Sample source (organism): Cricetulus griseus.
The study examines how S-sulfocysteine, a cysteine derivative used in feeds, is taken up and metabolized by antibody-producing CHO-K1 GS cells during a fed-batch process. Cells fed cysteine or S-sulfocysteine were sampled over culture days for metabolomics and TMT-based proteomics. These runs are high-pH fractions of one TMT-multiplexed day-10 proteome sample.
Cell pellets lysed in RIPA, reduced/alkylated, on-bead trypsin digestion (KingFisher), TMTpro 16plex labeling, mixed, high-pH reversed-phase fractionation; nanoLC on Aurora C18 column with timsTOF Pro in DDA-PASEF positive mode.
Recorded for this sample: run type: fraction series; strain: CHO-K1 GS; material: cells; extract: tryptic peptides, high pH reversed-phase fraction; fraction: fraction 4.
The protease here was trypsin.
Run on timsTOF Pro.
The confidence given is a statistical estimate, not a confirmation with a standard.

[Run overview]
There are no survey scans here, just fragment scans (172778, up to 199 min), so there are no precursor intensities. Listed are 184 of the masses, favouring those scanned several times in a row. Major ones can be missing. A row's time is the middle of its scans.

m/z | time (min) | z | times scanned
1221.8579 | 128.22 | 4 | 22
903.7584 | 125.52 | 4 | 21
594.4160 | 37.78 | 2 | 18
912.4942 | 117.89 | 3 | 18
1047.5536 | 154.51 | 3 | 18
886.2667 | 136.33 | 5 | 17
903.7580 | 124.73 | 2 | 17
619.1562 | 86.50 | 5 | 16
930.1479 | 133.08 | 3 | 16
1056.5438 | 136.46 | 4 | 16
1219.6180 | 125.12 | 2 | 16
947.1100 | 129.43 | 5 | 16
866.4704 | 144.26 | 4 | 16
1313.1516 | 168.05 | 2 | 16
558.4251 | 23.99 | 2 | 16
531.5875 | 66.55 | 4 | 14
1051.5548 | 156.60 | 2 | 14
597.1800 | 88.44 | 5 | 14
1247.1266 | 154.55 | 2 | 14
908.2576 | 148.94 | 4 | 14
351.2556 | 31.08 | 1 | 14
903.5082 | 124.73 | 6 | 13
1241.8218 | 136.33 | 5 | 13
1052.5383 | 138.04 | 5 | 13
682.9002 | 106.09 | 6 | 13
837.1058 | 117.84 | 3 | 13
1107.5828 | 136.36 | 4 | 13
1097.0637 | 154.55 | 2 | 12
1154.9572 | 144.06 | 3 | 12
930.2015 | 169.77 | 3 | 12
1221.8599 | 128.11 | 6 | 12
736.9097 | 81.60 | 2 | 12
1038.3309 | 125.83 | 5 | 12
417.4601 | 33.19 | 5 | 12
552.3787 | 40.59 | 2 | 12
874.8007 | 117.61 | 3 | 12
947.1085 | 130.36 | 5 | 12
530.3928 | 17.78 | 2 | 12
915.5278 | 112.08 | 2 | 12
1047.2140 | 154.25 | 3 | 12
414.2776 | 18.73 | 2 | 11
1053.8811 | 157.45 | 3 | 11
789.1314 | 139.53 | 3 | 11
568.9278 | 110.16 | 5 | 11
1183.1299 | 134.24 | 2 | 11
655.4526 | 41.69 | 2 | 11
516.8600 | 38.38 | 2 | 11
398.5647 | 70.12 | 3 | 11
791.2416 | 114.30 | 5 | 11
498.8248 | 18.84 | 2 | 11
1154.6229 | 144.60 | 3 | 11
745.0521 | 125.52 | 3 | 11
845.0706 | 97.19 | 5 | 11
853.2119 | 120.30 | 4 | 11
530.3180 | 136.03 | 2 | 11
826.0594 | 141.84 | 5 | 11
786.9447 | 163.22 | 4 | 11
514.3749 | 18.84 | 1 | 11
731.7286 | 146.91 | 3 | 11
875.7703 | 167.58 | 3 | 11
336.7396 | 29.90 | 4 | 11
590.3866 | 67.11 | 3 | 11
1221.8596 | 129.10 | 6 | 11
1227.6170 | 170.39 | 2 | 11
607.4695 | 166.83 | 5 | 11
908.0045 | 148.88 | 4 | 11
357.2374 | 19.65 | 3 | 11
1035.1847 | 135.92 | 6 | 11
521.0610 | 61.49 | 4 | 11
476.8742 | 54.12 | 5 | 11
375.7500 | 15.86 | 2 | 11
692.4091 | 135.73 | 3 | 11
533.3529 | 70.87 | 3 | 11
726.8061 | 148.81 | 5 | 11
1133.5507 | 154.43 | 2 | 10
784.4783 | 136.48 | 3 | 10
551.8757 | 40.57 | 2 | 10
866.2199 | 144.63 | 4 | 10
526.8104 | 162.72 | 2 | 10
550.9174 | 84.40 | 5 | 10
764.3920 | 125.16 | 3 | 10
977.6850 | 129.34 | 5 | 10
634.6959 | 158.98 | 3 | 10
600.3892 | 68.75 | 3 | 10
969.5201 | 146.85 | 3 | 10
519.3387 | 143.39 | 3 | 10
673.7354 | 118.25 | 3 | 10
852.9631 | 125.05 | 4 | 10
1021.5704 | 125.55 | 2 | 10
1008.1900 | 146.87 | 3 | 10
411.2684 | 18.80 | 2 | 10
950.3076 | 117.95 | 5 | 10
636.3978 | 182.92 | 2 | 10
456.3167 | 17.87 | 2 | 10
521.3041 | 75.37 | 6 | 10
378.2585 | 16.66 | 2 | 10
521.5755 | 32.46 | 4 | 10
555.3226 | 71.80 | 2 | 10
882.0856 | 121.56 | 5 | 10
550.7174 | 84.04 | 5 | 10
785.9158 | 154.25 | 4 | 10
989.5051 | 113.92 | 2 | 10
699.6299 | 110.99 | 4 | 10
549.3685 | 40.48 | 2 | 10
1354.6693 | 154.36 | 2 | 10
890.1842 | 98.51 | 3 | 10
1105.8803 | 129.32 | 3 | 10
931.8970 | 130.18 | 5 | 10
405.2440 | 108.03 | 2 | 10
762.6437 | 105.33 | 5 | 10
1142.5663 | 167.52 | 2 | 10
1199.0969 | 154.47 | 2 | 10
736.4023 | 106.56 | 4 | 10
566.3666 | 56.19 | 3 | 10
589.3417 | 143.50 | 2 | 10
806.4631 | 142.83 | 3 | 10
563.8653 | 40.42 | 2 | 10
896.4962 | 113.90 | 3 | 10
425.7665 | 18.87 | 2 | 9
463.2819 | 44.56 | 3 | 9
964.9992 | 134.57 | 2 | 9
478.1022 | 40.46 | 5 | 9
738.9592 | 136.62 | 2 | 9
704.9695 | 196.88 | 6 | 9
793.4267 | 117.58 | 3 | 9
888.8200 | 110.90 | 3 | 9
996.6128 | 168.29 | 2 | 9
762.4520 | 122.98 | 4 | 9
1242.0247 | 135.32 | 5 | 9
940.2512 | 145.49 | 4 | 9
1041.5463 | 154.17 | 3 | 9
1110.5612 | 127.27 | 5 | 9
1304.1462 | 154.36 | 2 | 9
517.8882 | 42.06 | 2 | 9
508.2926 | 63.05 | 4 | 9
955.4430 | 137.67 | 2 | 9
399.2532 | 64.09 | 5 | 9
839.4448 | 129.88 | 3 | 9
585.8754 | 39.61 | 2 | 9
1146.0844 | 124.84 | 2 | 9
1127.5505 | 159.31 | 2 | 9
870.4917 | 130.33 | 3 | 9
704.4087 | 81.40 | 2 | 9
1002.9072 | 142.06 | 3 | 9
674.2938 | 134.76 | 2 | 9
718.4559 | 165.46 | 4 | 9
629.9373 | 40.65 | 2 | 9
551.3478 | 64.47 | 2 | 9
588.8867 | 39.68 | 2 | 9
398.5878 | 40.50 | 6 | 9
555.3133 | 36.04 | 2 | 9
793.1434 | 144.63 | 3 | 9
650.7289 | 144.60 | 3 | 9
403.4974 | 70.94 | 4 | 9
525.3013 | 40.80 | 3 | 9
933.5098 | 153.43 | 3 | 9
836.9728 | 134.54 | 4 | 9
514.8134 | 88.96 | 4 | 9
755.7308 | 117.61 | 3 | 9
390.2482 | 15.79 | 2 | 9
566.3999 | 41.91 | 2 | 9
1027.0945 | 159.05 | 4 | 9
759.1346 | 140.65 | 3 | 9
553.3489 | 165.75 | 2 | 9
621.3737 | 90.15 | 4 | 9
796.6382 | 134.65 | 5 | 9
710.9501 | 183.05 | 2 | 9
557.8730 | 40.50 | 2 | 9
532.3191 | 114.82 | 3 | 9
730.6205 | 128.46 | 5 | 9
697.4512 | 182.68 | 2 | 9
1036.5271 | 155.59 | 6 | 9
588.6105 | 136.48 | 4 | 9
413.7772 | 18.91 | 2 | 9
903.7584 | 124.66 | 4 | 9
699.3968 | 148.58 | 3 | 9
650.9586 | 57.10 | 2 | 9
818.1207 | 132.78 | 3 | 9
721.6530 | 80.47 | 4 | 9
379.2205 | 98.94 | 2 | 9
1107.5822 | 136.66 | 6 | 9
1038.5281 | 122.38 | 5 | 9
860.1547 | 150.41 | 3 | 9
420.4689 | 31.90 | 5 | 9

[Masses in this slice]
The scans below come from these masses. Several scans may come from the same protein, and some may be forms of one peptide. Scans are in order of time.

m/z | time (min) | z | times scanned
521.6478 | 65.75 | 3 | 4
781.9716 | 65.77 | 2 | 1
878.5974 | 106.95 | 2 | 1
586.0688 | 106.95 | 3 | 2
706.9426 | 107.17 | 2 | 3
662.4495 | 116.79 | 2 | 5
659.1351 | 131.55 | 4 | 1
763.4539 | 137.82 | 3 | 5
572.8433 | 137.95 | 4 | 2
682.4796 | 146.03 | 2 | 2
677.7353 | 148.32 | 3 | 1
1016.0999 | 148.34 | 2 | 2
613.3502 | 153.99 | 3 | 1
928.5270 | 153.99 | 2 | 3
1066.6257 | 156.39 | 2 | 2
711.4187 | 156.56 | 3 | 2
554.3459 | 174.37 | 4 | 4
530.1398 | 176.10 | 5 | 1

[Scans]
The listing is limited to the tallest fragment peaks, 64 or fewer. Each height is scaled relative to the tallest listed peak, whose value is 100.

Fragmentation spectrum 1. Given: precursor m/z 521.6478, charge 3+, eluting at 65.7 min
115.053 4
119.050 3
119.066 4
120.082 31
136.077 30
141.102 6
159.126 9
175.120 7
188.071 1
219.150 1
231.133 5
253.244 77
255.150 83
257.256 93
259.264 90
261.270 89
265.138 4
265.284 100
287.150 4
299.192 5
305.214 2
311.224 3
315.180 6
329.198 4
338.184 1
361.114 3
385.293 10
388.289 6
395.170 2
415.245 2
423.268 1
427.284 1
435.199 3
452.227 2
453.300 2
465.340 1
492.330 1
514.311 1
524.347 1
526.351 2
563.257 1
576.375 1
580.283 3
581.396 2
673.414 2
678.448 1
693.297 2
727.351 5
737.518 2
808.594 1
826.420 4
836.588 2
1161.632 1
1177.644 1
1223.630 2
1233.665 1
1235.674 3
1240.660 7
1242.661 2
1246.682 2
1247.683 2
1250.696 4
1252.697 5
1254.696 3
Hits:
* [TMTpro]-K[TMTpro]VFQNYR: 0.90
From: Annexin (Anxa1, G3I5L3)
Fragment assignments: imm(F) at 120.082, imm(Y) at 136.077, y1 at 175.120, cleaved tag at 305.214, y2 at 338.184, y3-NH3 at 435.199, y3 at 452.227, b3++ at 492.330, y4-NH3 at 563.257, y4 at 580.283, y5 at 727.351, b1 at 737.518, a2 at 808.594, y6 at 826.420, b2 at 836.588

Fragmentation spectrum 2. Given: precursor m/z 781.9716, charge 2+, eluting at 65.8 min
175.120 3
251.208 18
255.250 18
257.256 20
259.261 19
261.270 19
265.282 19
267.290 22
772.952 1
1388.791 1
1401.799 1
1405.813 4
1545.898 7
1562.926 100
Hits:
* [TMTpro]-K[TMTpro]VFQNYR: 0.60
From: Annexin (Anxa1, G3I5L3), if the peptide is right
Fragment assignments: y1 at 175.120, parent-H2O++ at 772.952, b6 at 1388.791, parent at 1562.926

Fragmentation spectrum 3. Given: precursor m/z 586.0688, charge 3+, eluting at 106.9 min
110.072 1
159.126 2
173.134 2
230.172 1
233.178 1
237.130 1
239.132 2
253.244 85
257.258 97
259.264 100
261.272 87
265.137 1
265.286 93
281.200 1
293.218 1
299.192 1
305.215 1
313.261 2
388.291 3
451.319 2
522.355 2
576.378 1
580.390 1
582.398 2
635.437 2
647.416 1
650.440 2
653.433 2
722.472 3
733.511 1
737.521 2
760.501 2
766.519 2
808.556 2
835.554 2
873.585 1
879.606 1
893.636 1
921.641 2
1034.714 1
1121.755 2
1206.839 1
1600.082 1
Hits:
* [TMTpro]-K[TMTpro]ALLSLAK[TMTpro]: 0.90
From: Annexin (Anxa1, G3I5L3)
Fragment assignments: cleaved tag at 305.215, y1 at 451.319, y2 at 522.355, parent-NH3+++ at 580.390, y3 at 635.437, b7++ at 653.433, y4 at 722.472, b1 at 737.521, b2 at 808.556, y5 at 835.554, a3 at 893.636, b3 at 921.641, b4 at 1034.714, b5 at 1121.755

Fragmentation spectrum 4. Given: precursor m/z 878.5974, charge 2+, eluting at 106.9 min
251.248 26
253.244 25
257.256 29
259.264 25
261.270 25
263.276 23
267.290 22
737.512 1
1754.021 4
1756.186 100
Hits:
* [TMTpro]-K[TMTpro]ALLSLAK[TMTpro]: 0.60
From: Annexin (Anxa1, G3I5L3), if the peptide is right
Fragment assignments: b1 at 737.512, parent at 1756.186

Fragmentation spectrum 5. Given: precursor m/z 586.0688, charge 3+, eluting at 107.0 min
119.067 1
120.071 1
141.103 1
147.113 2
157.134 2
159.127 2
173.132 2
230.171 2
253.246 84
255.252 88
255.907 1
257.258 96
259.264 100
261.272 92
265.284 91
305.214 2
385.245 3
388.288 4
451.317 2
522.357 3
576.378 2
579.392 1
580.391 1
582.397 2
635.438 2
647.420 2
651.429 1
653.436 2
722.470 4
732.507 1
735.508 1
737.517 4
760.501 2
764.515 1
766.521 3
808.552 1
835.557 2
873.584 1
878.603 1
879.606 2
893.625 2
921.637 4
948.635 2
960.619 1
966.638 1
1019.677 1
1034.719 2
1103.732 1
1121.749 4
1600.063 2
The same precursor as scan 3 and at about the same time. Shared peaks include that scan's b4, b5, b7++, y1, y2, y3, y4 and y5.
Hits:
* [TMTpro]-K[TMTpro]ALLSLAK[TMTpro]: 0.90
From: Annexin (Anxa1, G3I5L3)
Fragment assignments: cleaved tag at 305.214, y1 at 451.317, y2 at 522.357, parent-NH3+++ at 580.391, y3 at 635.438, b7++ at 653.436, y4 at 722.470, b1 at 737.517, b2 at 808.552, y5 at 835.557, b3 at 921.637, y6 at 948.635, y7 at 1019.677, b4 at 1034.719, b5-H2O at 1103.732, b5 at 1121.749

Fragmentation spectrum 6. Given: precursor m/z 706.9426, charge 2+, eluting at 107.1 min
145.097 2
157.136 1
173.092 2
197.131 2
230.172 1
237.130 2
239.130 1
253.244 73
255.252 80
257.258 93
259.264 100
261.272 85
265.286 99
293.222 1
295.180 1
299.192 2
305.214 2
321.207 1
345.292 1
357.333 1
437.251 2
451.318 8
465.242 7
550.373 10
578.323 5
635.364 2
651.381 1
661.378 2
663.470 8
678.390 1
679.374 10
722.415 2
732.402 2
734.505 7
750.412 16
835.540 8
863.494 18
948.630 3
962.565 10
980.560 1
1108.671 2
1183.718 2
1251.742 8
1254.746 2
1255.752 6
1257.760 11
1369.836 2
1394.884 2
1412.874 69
Hits:
* [TMTpro]-C[Carbamidomethyl]LTALVK[TMTpro]: 0.90
From: Annexin (Anxa1, G3I5L3)
Fragment assignments: cleaved tag at 305.214, a1 at 437.251, y1 at 451.318, b1 at 465.242, b2 at 578.323, a3 at 651.381, y3 at 663.470, b3 at 679.374, a4 at 722.415, b4-H2O at 732.402, y4 at 734.505, b4 at 750.412, b5 at 863.494, y6 at 948.630, b6 at 962.565, parent at 1412.874

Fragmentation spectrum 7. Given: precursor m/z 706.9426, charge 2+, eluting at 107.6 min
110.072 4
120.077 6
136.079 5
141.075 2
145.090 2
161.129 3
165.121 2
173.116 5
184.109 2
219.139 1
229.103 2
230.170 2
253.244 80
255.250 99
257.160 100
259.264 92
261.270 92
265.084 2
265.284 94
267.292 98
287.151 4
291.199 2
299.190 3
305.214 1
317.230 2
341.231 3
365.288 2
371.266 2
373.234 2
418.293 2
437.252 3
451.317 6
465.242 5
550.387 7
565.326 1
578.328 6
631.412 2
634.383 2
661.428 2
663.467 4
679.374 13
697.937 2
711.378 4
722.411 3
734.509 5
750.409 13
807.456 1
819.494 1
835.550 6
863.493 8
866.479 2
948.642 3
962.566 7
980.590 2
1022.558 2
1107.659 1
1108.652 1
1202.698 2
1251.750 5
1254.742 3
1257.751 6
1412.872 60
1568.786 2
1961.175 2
Same precursor as scan 6 and at about the same time. Shared peaks include scan 6's b3, b4, b5, b6, y1, y3, y4 and y6.
Hits:
* [TMTpro]-C[Carbamidomethyl]LTALVK[TMTpro]: 0.90
From: Annexin (Anxa1, G3I5L3)
Fragment assignments: cleaved tag at 305.214, a1 at 437.252, y1 at 451.317, b1 at 465.242, y2 at 550.387, b2 at 578.328, y3 at 663.467, b3 at 679.374, parent-H2O++ at 697.937, a4 at 722.411, y4 at 734.509, b4 at 750.409, y5 at 835.550, b5 at 863.493, y6 at 948.642, b6 at 962.566, parent at 1412.872

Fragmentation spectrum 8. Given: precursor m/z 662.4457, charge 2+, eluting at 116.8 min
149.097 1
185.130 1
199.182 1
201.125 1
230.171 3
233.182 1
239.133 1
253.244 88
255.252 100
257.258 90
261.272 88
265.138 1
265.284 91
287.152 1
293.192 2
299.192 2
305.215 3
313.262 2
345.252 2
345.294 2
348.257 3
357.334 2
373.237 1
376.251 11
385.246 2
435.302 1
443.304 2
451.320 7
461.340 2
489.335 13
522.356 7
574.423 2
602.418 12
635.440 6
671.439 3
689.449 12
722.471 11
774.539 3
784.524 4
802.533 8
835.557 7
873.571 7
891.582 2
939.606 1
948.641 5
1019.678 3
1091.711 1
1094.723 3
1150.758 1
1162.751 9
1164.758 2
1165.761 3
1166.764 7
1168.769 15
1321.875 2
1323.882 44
Compared with scan 3, the neutral mass is about 432.31 Da lighter. The peaks in common include that scan's y1, y2, y3, y4 and y5. Shifted by that mass: that scan's b2 to 376.251 (b1 here), b3 to 489.335 (b2 here), b4 to 602.418 (b3 here), b5 to 689.449 (b4 here).
Hits:
* [TMTpro]-ALLSLAK[TMTpro]: 0.99
From: Annexin (Anxa1, G3I5L3)
Fragment assignments: cleaved tag at 305.215, a1 at 348.257, b1 at 376.251, y1 at 451.320, a2 at 461.340, b2 at 489.335, y2 at 522.356, a3 at 574.423, b3 at 602.418, y3 at 635.440, b4-H2O at 671.439, b4 at 689.449, y4 at 722.471, a5 at 774.539, b5-H2O at 784.524, b5 at 802.533, y5 at 835.557, b6 at 873.571, y6 at 948.641, parent at 1323.882

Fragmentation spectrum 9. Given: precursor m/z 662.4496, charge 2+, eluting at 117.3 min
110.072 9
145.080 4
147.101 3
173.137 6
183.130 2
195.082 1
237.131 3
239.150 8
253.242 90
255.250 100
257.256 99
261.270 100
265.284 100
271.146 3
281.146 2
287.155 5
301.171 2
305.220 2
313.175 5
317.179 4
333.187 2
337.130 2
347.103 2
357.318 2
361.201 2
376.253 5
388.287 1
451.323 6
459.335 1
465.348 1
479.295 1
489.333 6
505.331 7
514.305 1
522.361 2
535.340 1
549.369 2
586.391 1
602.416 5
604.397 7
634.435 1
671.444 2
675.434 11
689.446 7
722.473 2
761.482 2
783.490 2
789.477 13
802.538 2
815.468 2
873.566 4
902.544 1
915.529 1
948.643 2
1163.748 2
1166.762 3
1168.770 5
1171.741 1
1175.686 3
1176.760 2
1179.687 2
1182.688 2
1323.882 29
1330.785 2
Same precursor as scan 8. The peaks in common include that scan's b3, b4, b5, b6, y1, y2, y4 and y6.
Hits:
* [TMTpro]-ALLSLAK[TMTpro]: 0.90
From: Annexin (Anxa1, G3I5L3)
Fragment assignments: b1 at 376.253, y1 at 451.323, b2 at 489.333, y2-NH3 at 505.331, y2 at 522.361, b3 at 602.416, b4-H2O at 671.444, b4 at 689.446, y4 at 722.473, b5 at 802.538, b6 at 873.566, y6 at 948.643, parent at 1323.882

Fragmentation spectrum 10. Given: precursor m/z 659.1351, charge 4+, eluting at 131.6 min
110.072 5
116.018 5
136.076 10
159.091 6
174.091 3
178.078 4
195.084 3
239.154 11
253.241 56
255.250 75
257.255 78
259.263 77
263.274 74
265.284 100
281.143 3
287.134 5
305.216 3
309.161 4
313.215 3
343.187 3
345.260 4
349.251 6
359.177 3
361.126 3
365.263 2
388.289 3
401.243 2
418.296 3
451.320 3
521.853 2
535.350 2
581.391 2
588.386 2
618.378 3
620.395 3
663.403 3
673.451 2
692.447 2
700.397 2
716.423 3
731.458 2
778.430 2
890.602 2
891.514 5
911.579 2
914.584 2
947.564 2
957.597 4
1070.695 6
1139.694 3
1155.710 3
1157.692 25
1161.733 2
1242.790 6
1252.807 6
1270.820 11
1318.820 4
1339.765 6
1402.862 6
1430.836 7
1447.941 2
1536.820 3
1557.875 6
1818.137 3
Hits:
* [TMTpro]-K[TMTpro]YGISLC[Carbamidomethyl]QAILDET[Dehydrated]K[TMTpro]: 0.15
* [TMTpro]-K[TMTpro]YGISLC[Carbamidomethyl]QAILD[Dehydrated]ETK[TMTpro]: 0.10
* [TMTpro]-K[TMTpro]YGISLC[Carbamidomethyl]QAILDE[Dehydrated]TK[TMTpro]: 0.10
Positional isomers that this scan does not fully resolve.
From: Annexin (Anxa1, G3I5L3), if the peptide is right
Fragment assignments, assuming the first: imm(Y) at 136.076, cleaved tag at 305.216, y1 at 451.320, y3 at 663.403, y4 at 778.430, y5 at 891.514, b3 at 957.597, b4 at 1070.695, b5-H2O at 1139.694, b6-H2O at 1252.807, b6 at 1270.820, b7 at 1430.836

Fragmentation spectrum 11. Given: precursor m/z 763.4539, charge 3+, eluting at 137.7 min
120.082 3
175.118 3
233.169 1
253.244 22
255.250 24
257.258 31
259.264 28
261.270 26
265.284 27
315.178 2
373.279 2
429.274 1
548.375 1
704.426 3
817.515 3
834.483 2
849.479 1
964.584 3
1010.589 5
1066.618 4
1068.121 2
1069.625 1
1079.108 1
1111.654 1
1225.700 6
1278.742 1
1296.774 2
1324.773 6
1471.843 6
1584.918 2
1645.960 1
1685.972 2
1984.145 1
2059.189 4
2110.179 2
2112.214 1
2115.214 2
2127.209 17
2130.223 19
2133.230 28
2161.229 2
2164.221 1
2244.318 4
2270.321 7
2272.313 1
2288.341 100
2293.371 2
Hits:
* [TMTpro]-K[TMTpro]GTDTNVFITILTTR: 0.90
From: Annexin (Anxa1, G3I5L3)
Fragment assignments: imm(F) at 120.082, y1 at 175.118, y6 at 704.426, y7 at 817.515, b10-H2O++ at 834.483, y8 at 964.584, b5 at 1111.654, b6 at 1225.700, y11 at 1278.742, a7 at 1296.774, b7 at 1324.773, b8 at 1471.843, b9 at 1584.918, b10 at 1685.972, parent at 2288.341

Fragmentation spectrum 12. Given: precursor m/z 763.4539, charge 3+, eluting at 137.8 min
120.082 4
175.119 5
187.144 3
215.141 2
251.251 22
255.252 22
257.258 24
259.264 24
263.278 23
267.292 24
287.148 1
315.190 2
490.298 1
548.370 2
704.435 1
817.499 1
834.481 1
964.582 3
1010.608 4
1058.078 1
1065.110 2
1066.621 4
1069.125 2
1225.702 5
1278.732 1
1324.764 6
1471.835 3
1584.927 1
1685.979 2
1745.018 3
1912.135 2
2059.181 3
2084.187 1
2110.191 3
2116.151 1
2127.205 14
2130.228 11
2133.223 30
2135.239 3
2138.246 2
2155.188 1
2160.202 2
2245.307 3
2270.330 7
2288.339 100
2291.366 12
Same precursor as scan 11 and at about the same time. Recurring here: scan 11's b8, b9, b10, y1, y6, y7, y8 and y11.
Hits:
* [TMTpro]-K[TMTpro]GTDTNVFITILTTR: 0.90
From: Annexin (Anxa1, G3I5L3)
Fragment assignments: imm(F) at 120.082, y1 at 175.119, y4 at 490.298, y6 at 704.435, y7 at 817.499, b10-H2O++ at 834.481, y8 at 964.582, b4 at 1010.608, b6 at 1225.702, y11 at 1278.732, b7 at 1324.764, b8 at 1471.835, b9 at 1584.927, b10 at 1685.979, b12 at 1912.135, parent at 2288.339

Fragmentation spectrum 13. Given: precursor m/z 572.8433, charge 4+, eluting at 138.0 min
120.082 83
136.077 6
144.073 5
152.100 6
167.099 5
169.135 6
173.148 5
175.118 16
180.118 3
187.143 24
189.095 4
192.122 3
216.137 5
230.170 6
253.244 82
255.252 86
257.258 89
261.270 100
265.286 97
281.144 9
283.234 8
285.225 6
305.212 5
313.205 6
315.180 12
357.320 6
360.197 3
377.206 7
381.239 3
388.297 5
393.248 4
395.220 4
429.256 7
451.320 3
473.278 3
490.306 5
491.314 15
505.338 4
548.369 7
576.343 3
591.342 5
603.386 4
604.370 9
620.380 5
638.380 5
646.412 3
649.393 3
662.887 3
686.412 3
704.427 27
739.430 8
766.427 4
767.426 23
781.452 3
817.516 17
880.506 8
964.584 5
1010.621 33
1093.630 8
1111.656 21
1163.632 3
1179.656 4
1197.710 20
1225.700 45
The same neutral mass as scan 11, at another charge and at about the same time. Shared peaks include that scan's b5, b6, y1, y6, y7 and y8.
Hits:
* [TMTpro]-K[TMTpro]GTDTNVFITILTTR: 0.99
From: Annexin (Anxa1, G3I5L3)
Fragment assignments: imm(F) at 120.082, y1 at 175.118, cleaved tag at 305.212, y4-NH3 at 473.278, y4 at 490.306, y5 at 603.386, b7++ at 662.887, y6-H2O at 686.412, y6 at 704.427, y14-H2O++ at 767.426, y7 at 817.516, y8 at 964.584, b4 at 1010.621, b5-H2O at 1093.630, b5 at 1111.656, a6 at 1197.710, b6 at 1225.700

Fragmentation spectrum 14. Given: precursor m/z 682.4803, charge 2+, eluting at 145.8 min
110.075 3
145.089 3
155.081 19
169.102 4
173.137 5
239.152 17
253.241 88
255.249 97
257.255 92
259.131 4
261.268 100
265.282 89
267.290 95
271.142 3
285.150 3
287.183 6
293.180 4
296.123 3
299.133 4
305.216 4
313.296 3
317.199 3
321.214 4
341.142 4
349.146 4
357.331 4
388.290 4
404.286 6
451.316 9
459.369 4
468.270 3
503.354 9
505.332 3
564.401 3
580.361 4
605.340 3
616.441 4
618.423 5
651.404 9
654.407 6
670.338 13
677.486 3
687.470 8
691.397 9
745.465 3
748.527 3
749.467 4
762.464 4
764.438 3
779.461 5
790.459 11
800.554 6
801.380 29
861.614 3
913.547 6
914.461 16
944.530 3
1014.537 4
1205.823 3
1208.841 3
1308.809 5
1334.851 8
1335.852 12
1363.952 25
Hits:
* [TMTpro]-VVLALLK[TMTpro]: 0.75
From: Annexin (Anxa1, G3I5L3), if the peptide is right
Fragment assignments: cleaved tag at 305.216, b1 at 404.286, y1 at 451.316, b2 at 503.354, y2 at 564.401, b3 at 616.441, y3 at 677.486, b4 at 687.470, y4 at 748.527, b5 at 800.554, y5 at 861.614, parent at 1363.952

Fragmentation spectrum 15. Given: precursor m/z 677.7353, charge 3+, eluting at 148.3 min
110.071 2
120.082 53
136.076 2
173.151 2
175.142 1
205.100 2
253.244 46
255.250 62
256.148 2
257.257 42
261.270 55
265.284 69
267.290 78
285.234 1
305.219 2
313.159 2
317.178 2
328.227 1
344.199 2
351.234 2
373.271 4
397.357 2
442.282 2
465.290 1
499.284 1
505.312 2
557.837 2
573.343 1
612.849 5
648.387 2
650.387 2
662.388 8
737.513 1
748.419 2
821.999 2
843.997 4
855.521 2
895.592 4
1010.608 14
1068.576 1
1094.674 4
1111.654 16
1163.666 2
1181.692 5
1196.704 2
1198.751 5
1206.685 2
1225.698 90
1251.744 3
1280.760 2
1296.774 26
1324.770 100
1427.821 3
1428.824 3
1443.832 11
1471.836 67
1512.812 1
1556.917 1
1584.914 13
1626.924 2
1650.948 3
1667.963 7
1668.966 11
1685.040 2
Compared with scan 11, this peptide measures about 257.16 Da lighter. Recurring here: that scan's b5, b6, b7, b8 and b9.
Hits:
* [TMTpro]-K[TMTpro]GTDTNVFITILT: 0.99
From: Annexin (Anxa1, G3I5L3)
Fragment assignments: imm(F) at 120.082, b1 at 737.513, b4 at 1010.608, b5 at 1111.654, b6 at 1225.698, a7 at 1296.774, b7 at 1324.770, a8 at 1443.832, b8 at 1471.836, a9 at 1556.917, b9 at 1584.914, b10-H2O at 1667.963, b10-H2O isotope at 1668.966

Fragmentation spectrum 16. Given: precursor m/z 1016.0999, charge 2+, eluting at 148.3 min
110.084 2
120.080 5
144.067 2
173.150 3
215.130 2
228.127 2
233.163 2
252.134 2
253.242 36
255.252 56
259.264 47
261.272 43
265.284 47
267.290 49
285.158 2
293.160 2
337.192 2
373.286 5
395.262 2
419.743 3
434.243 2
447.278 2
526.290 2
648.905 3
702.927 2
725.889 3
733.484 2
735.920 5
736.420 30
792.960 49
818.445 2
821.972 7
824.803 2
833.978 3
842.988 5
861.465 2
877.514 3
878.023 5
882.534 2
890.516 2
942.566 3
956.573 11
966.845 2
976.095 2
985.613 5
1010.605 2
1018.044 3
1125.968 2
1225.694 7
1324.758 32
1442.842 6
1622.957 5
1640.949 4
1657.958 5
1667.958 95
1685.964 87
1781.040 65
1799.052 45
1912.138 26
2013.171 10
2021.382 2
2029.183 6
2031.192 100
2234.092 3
Same neutral mass as scan 15, in a different charge state and at about the same time. Shared peaks include that scan's b4, b6 and b7.
Hits:
* [TMTpro]-K[TMTpro]GTDTNVFITILT: 0.99
From: Annexin (Anxa1, G3I5L3)
Fragment assignments: imm(F) at 120.080, y4 at 447.278, b8++ at 736.420, b9++ at 792.960, b12++ at 956.573, b4 at 1010.605, b6 at 1225.694, b7 at 1324.758, a10 at 1657.958, b10-H2O at 1667.958, b10 at 1685.964, b11-H2O at 1781.040, b11 at 1799.052, b12 at 1912.138, parent at 2031.192

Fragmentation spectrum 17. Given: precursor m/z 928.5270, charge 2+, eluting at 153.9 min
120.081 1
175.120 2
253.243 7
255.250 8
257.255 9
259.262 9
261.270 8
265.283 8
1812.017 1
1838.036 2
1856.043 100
Hits:
* [TMTpro]-GTDTNVFITILTTR: 0.60
From: Annexin (Anxa1, G3I5L3), if the peptide is right
Fragment assignments: imm(F) at 120.081, y1 at 175.120, parent at 1856.043

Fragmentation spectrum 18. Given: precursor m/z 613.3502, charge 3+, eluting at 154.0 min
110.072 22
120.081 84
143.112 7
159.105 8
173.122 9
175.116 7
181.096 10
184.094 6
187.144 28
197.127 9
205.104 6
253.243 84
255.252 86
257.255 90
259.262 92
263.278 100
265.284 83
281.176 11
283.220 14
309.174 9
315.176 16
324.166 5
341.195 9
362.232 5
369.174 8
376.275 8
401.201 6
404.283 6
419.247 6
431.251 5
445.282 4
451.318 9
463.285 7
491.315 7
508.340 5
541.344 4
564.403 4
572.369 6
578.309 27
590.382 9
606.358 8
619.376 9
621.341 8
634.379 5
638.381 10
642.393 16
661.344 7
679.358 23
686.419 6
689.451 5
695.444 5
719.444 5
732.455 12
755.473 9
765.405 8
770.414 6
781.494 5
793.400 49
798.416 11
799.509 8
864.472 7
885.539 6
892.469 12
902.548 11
Hits:
* [TMTpro]-GTDTNVFITILT[Dehydrated]TR: 0.35
* [TMTpro]-GTDTNVFITILTT[Dehydrated]R: 0.35
* [TMTpro]-GTDTNVFIT[Dehydrated]ILTTR: 0.20
Positional isomers that this scan does not fully resolve.
From: Annexin (Anxa1, G3I5L3)
Fragment assignments, assuming the first: imm(F) at 120.081, y1 at 175.116, y3-H2O at 341.195, b1 at 362.232, b2 at 463.285, b3 at 578.309, b4-H2O at 661.344, b4 at 679.358, y6 at 686.419, a5 at 765.405, y7-H2O at 781.494, b5 at 793.400, y7 at 799.509, a6 at 864.472, b6 at 892.469

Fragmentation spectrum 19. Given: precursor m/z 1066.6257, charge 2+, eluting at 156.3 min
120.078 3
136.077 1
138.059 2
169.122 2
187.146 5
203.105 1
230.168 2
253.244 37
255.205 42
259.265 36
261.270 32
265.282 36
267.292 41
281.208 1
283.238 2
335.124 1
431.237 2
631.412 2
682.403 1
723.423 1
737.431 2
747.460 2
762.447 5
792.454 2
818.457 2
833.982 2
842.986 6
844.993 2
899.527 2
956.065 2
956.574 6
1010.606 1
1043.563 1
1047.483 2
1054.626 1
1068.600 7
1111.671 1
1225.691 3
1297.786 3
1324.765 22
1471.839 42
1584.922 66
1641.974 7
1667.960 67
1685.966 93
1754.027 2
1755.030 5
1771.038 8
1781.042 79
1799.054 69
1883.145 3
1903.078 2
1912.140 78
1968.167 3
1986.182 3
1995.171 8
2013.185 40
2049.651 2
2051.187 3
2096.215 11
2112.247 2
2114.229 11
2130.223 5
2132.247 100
Against scan 16, the neutral mass is about 101.05 Da heavier. The peaks in common include that scan's b4, b6, b7, b10, b11, b12 and b12++.
Hits:
* [TMTpro]-K[TMTpro]GTDTNVFITILTT: 0.99
From: Annexin (Anxa1, G3I5L3)
Fragment assignments: imm(F) at 120.078, y2-H2O at 203.105, b12++ at 956.574, b4 at 1010.606, b5 at 1111.671, b6 at 1225.691, b7 at 1324.765, b8 at 1471.839, b9 at 1584.922, b10-H2O at 1667.960, b10 at 1685.966, b11-H2O at 1781.042, b11 at 1799.054, b12 at 1912.140, b13-H2O at 1995.171, b13 at 2013.185, parent at 2132.247

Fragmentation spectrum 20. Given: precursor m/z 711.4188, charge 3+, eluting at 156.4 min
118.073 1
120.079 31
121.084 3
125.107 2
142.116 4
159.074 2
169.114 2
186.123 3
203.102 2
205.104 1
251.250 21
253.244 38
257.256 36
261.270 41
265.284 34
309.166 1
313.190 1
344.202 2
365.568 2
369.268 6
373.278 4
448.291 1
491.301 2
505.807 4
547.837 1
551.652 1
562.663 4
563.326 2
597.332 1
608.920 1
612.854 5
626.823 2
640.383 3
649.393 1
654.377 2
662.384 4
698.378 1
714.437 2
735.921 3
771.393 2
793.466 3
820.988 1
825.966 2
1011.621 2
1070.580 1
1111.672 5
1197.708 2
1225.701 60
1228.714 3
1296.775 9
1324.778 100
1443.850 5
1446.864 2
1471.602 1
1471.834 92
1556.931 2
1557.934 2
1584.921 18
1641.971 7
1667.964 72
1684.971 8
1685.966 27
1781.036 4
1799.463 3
The same neutral mass as scan 19, in a different charge state and at about the same time. Recurring here: that scan's b5, b6, b7, b8, b9 and b10.
Hits:
* [TMTpro]-K[TMTpro]GTDTNVFITILTT: 0.99
From: Annexin (Anxa1, G3I5L3)
Fragment assignments: imm(F) at 120.079, imm(F) isotope at 121.084, y2-H2O at 203.102, b1++ at 369.268, b3++ at 448.291, b4++ at 505.807, b7-NH3++ at 654.377, b5 at 1111.672, a6 at 1197.708, b6 at 1225.701, a7 at 1296.775, b7 at 1324.778, a8 at 1443.850, b8 at 1471.834, a9 at 1556.931, a9 isotope at 1557.934, b9 at 1584.921, b10-H2O at 1667.964, b10 at 1685.966, b11-H2O at 1781.036

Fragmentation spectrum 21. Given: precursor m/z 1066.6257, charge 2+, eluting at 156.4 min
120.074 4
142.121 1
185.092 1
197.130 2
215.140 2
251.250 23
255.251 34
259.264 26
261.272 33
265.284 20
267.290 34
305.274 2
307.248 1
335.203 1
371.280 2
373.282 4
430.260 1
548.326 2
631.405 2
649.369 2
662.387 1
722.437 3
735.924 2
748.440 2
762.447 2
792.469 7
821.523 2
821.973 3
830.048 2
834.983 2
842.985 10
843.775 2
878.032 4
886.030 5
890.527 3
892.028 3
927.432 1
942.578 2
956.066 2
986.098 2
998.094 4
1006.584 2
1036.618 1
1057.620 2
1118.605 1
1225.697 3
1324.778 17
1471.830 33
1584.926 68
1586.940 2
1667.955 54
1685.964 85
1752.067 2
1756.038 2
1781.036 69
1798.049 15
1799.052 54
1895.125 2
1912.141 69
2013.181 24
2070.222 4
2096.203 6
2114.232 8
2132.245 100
Same precursor as scan 19 and at about the same time. Recurring here: scan 19's b6, b7, b8, b9, b10, b11, b12 and b13.
Hits:
* [TMTpro]-K[TMTpro]GTDTNVFITILTT: 0.99
From: Annexin (Anxa1, G3I5L3)
Fragment assignments: int IT at 215.140, y5 at 548.326, b10-NH3++ at 834.983, b13-H2O++ at 998.094, parent-H2O++ at 1057.620, b6 at 1225.697, b7 at 1324.778, b8 at 1471.830, b9 at 1584.926, b10-H2O at 1667.955, b10 at 1685.964, b11-H2O at 1781.036, b11 at 1799.052, b12-NH3 at 1895.125, b12 at 1912.141, b13 at 2013.181, parent at 2132.245

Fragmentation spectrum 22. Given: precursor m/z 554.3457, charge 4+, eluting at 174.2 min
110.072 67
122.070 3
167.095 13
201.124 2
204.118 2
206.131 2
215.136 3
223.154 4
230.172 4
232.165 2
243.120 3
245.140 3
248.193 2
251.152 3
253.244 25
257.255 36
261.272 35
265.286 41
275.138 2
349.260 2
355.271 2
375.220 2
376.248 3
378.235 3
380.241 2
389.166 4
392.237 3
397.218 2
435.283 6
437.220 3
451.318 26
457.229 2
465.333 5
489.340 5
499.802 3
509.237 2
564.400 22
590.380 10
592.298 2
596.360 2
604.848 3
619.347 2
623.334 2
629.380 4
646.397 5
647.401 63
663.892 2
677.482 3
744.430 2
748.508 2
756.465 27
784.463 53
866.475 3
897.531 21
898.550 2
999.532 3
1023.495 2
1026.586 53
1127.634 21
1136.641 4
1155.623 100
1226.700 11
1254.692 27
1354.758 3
Hits:
* [TMTpro]-ALTGHLEEVVLALLK[TMTpro]: 0.99
From: Annexin (Anxa1, G3I5L3)
Fragment assignments: imm(H) at 110.072, int LT at 215.136, b1 at 376.248, y1 at 451.318, int EEVV at 457.229, b2 at 489.340, y2 at 564.400, b3 at 590.380, b4 at 647.401, y3 at 677.482, a5 at 756.465, b5 at 784.463, b6 at 897.531, b7 at 1026.586, a8 at 1127.634, b8 at 1155.623, a9 at 1226.700, b9 at 1254.692

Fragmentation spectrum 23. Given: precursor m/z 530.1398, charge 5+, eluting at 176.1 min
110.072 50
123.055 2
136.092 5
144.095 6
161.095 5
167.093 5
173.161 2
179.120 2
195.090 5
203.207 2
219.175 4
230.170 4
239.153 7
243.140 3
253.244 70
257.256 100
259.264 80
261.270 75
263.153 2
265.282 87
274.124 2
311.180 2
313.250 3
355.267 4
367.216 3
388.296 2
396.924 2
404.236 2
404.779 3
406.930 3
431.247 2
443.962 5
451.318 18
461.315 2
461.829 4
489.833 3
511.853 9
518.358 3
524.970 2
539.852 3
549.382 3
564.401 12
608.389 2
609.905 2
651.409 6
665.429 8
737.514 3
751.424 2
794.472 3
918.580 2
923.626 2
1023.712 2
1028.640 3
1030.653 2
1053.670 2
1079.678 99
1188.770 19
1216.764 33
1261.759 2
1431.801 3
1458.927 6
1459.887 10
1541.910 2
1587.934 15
Against scan 22, this peptide measures about 432.31 Da heavier. The peaks in common include scan 22's y1 and y2. Shifted by that mass: that scan's b5 to 1216.764 (b6 here), b8 to 1587.934 (b9 here).
Hits:
* [TMTpro]-K[TMTpro]ALTGHLEEVVLALLK[TMTpro]: 0.99
From: Annexin (Anxa1, G3I5L3)
Fragment assignments: imm(H) at 110.072, b2++ at 404.779, b7+++ at 443.962, y1 at 451.318, b3++ at 461.315, b4++ at 511.853, y2 at 564.401, b7++ at 665.429, b1 at 737.514, b9++ at 794.472, y8 at 1188.770, b6 at 1216.764, b9 at 1587.934

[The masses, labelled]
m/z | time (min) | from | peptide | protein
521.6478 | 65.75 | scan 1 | [TMTpro]-K[TMTpro]VFQNYR | Anxa1
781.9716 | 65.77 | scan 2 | [TMTpro]-K[TMTpro]VFQNYR (uncertain) | Anxa1, if the peptide is right
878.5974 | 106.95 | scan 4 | [TMTpro]-K[TMTpro]ALLSLAK[TMTpro] (uncertain) | Anxa1, if the peptide is right
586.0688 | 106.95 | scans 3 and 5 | [TMTpro]-K[TMTpro]ALLSLAK[TMTpro] | Anxa1
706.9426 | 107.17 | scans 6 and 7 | [TMTpro]-C[Carbamidomethyl]LTALVK[TMTpro] | Anxa1
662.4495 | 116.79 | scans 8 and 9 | [TMTpro]-ALLSLAK[TMTpro] | Anxa1
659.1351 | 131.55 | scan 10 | [TMTpro]-K[TMTpro]YGISLC[Carbamidomethyl]QAILDET[Dehydrated]K[TMTpro] (only a guess) | Anxa1, if the peptide is right
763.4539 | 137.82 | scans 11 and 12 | [TMTpro]-K[TMTpro]GTDTNVFITILTTR | Anxa1
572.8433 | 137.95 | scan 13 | [TMTpro]-K[TMTpro]GTDTNVFITILTTR | Anxa1
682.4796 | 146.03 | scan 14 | [TMTpro]-VVLALLK[TMTpro] (uncertain) | Anxa1, if the peptide is right
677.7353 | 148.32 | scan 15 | [TMTpro]-K[TMTpro]GTDTNVFITILT | Anxa1
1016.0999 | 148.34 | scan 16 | [TMTpro]-K[TMTpro]GTDTNVFITILT | Anxa1
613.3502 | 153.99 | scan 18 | [TMTpro]-GTDTNVFITILT[Dehydrated]TR (site uncertain) | Anxa1
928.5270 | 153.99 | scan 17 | [TMTpro]-GTDTNVFITILTTR (uncertain) | Anxa1, if the peptide is right
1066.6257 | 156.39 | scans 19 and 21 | [TMTpro]-K[TMTpro]GTDTNVFITILTT | Anxa1
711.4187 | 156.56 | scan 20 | [TMTpro]-K[TMTpro]GTDTNVFITILTT | Anxa1
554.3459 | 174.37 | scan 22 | [TMTpro]-ALTGHLEEVVLALLK[TMTpro] | Anxa1
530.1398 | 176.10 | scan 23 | [TMTpro]-K[TMTpro]ALTGHLEEVVLALLK[TMTpro] | Anxa1

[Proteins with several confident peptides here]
- Scans 1, 3, 5, 6, 7, 8, 9, 11, 12, 13, 15, 16, 18, 19, 20, 21, 22 and 23: 10 peptides of Annexin (Anxa1, G3I5L3). These scans cover residues 98-113, 178-185, 214-228, 235-241 and 263-269 of its 346 residues. Scans 2, 4, 10, 14 and 17 may belong here too.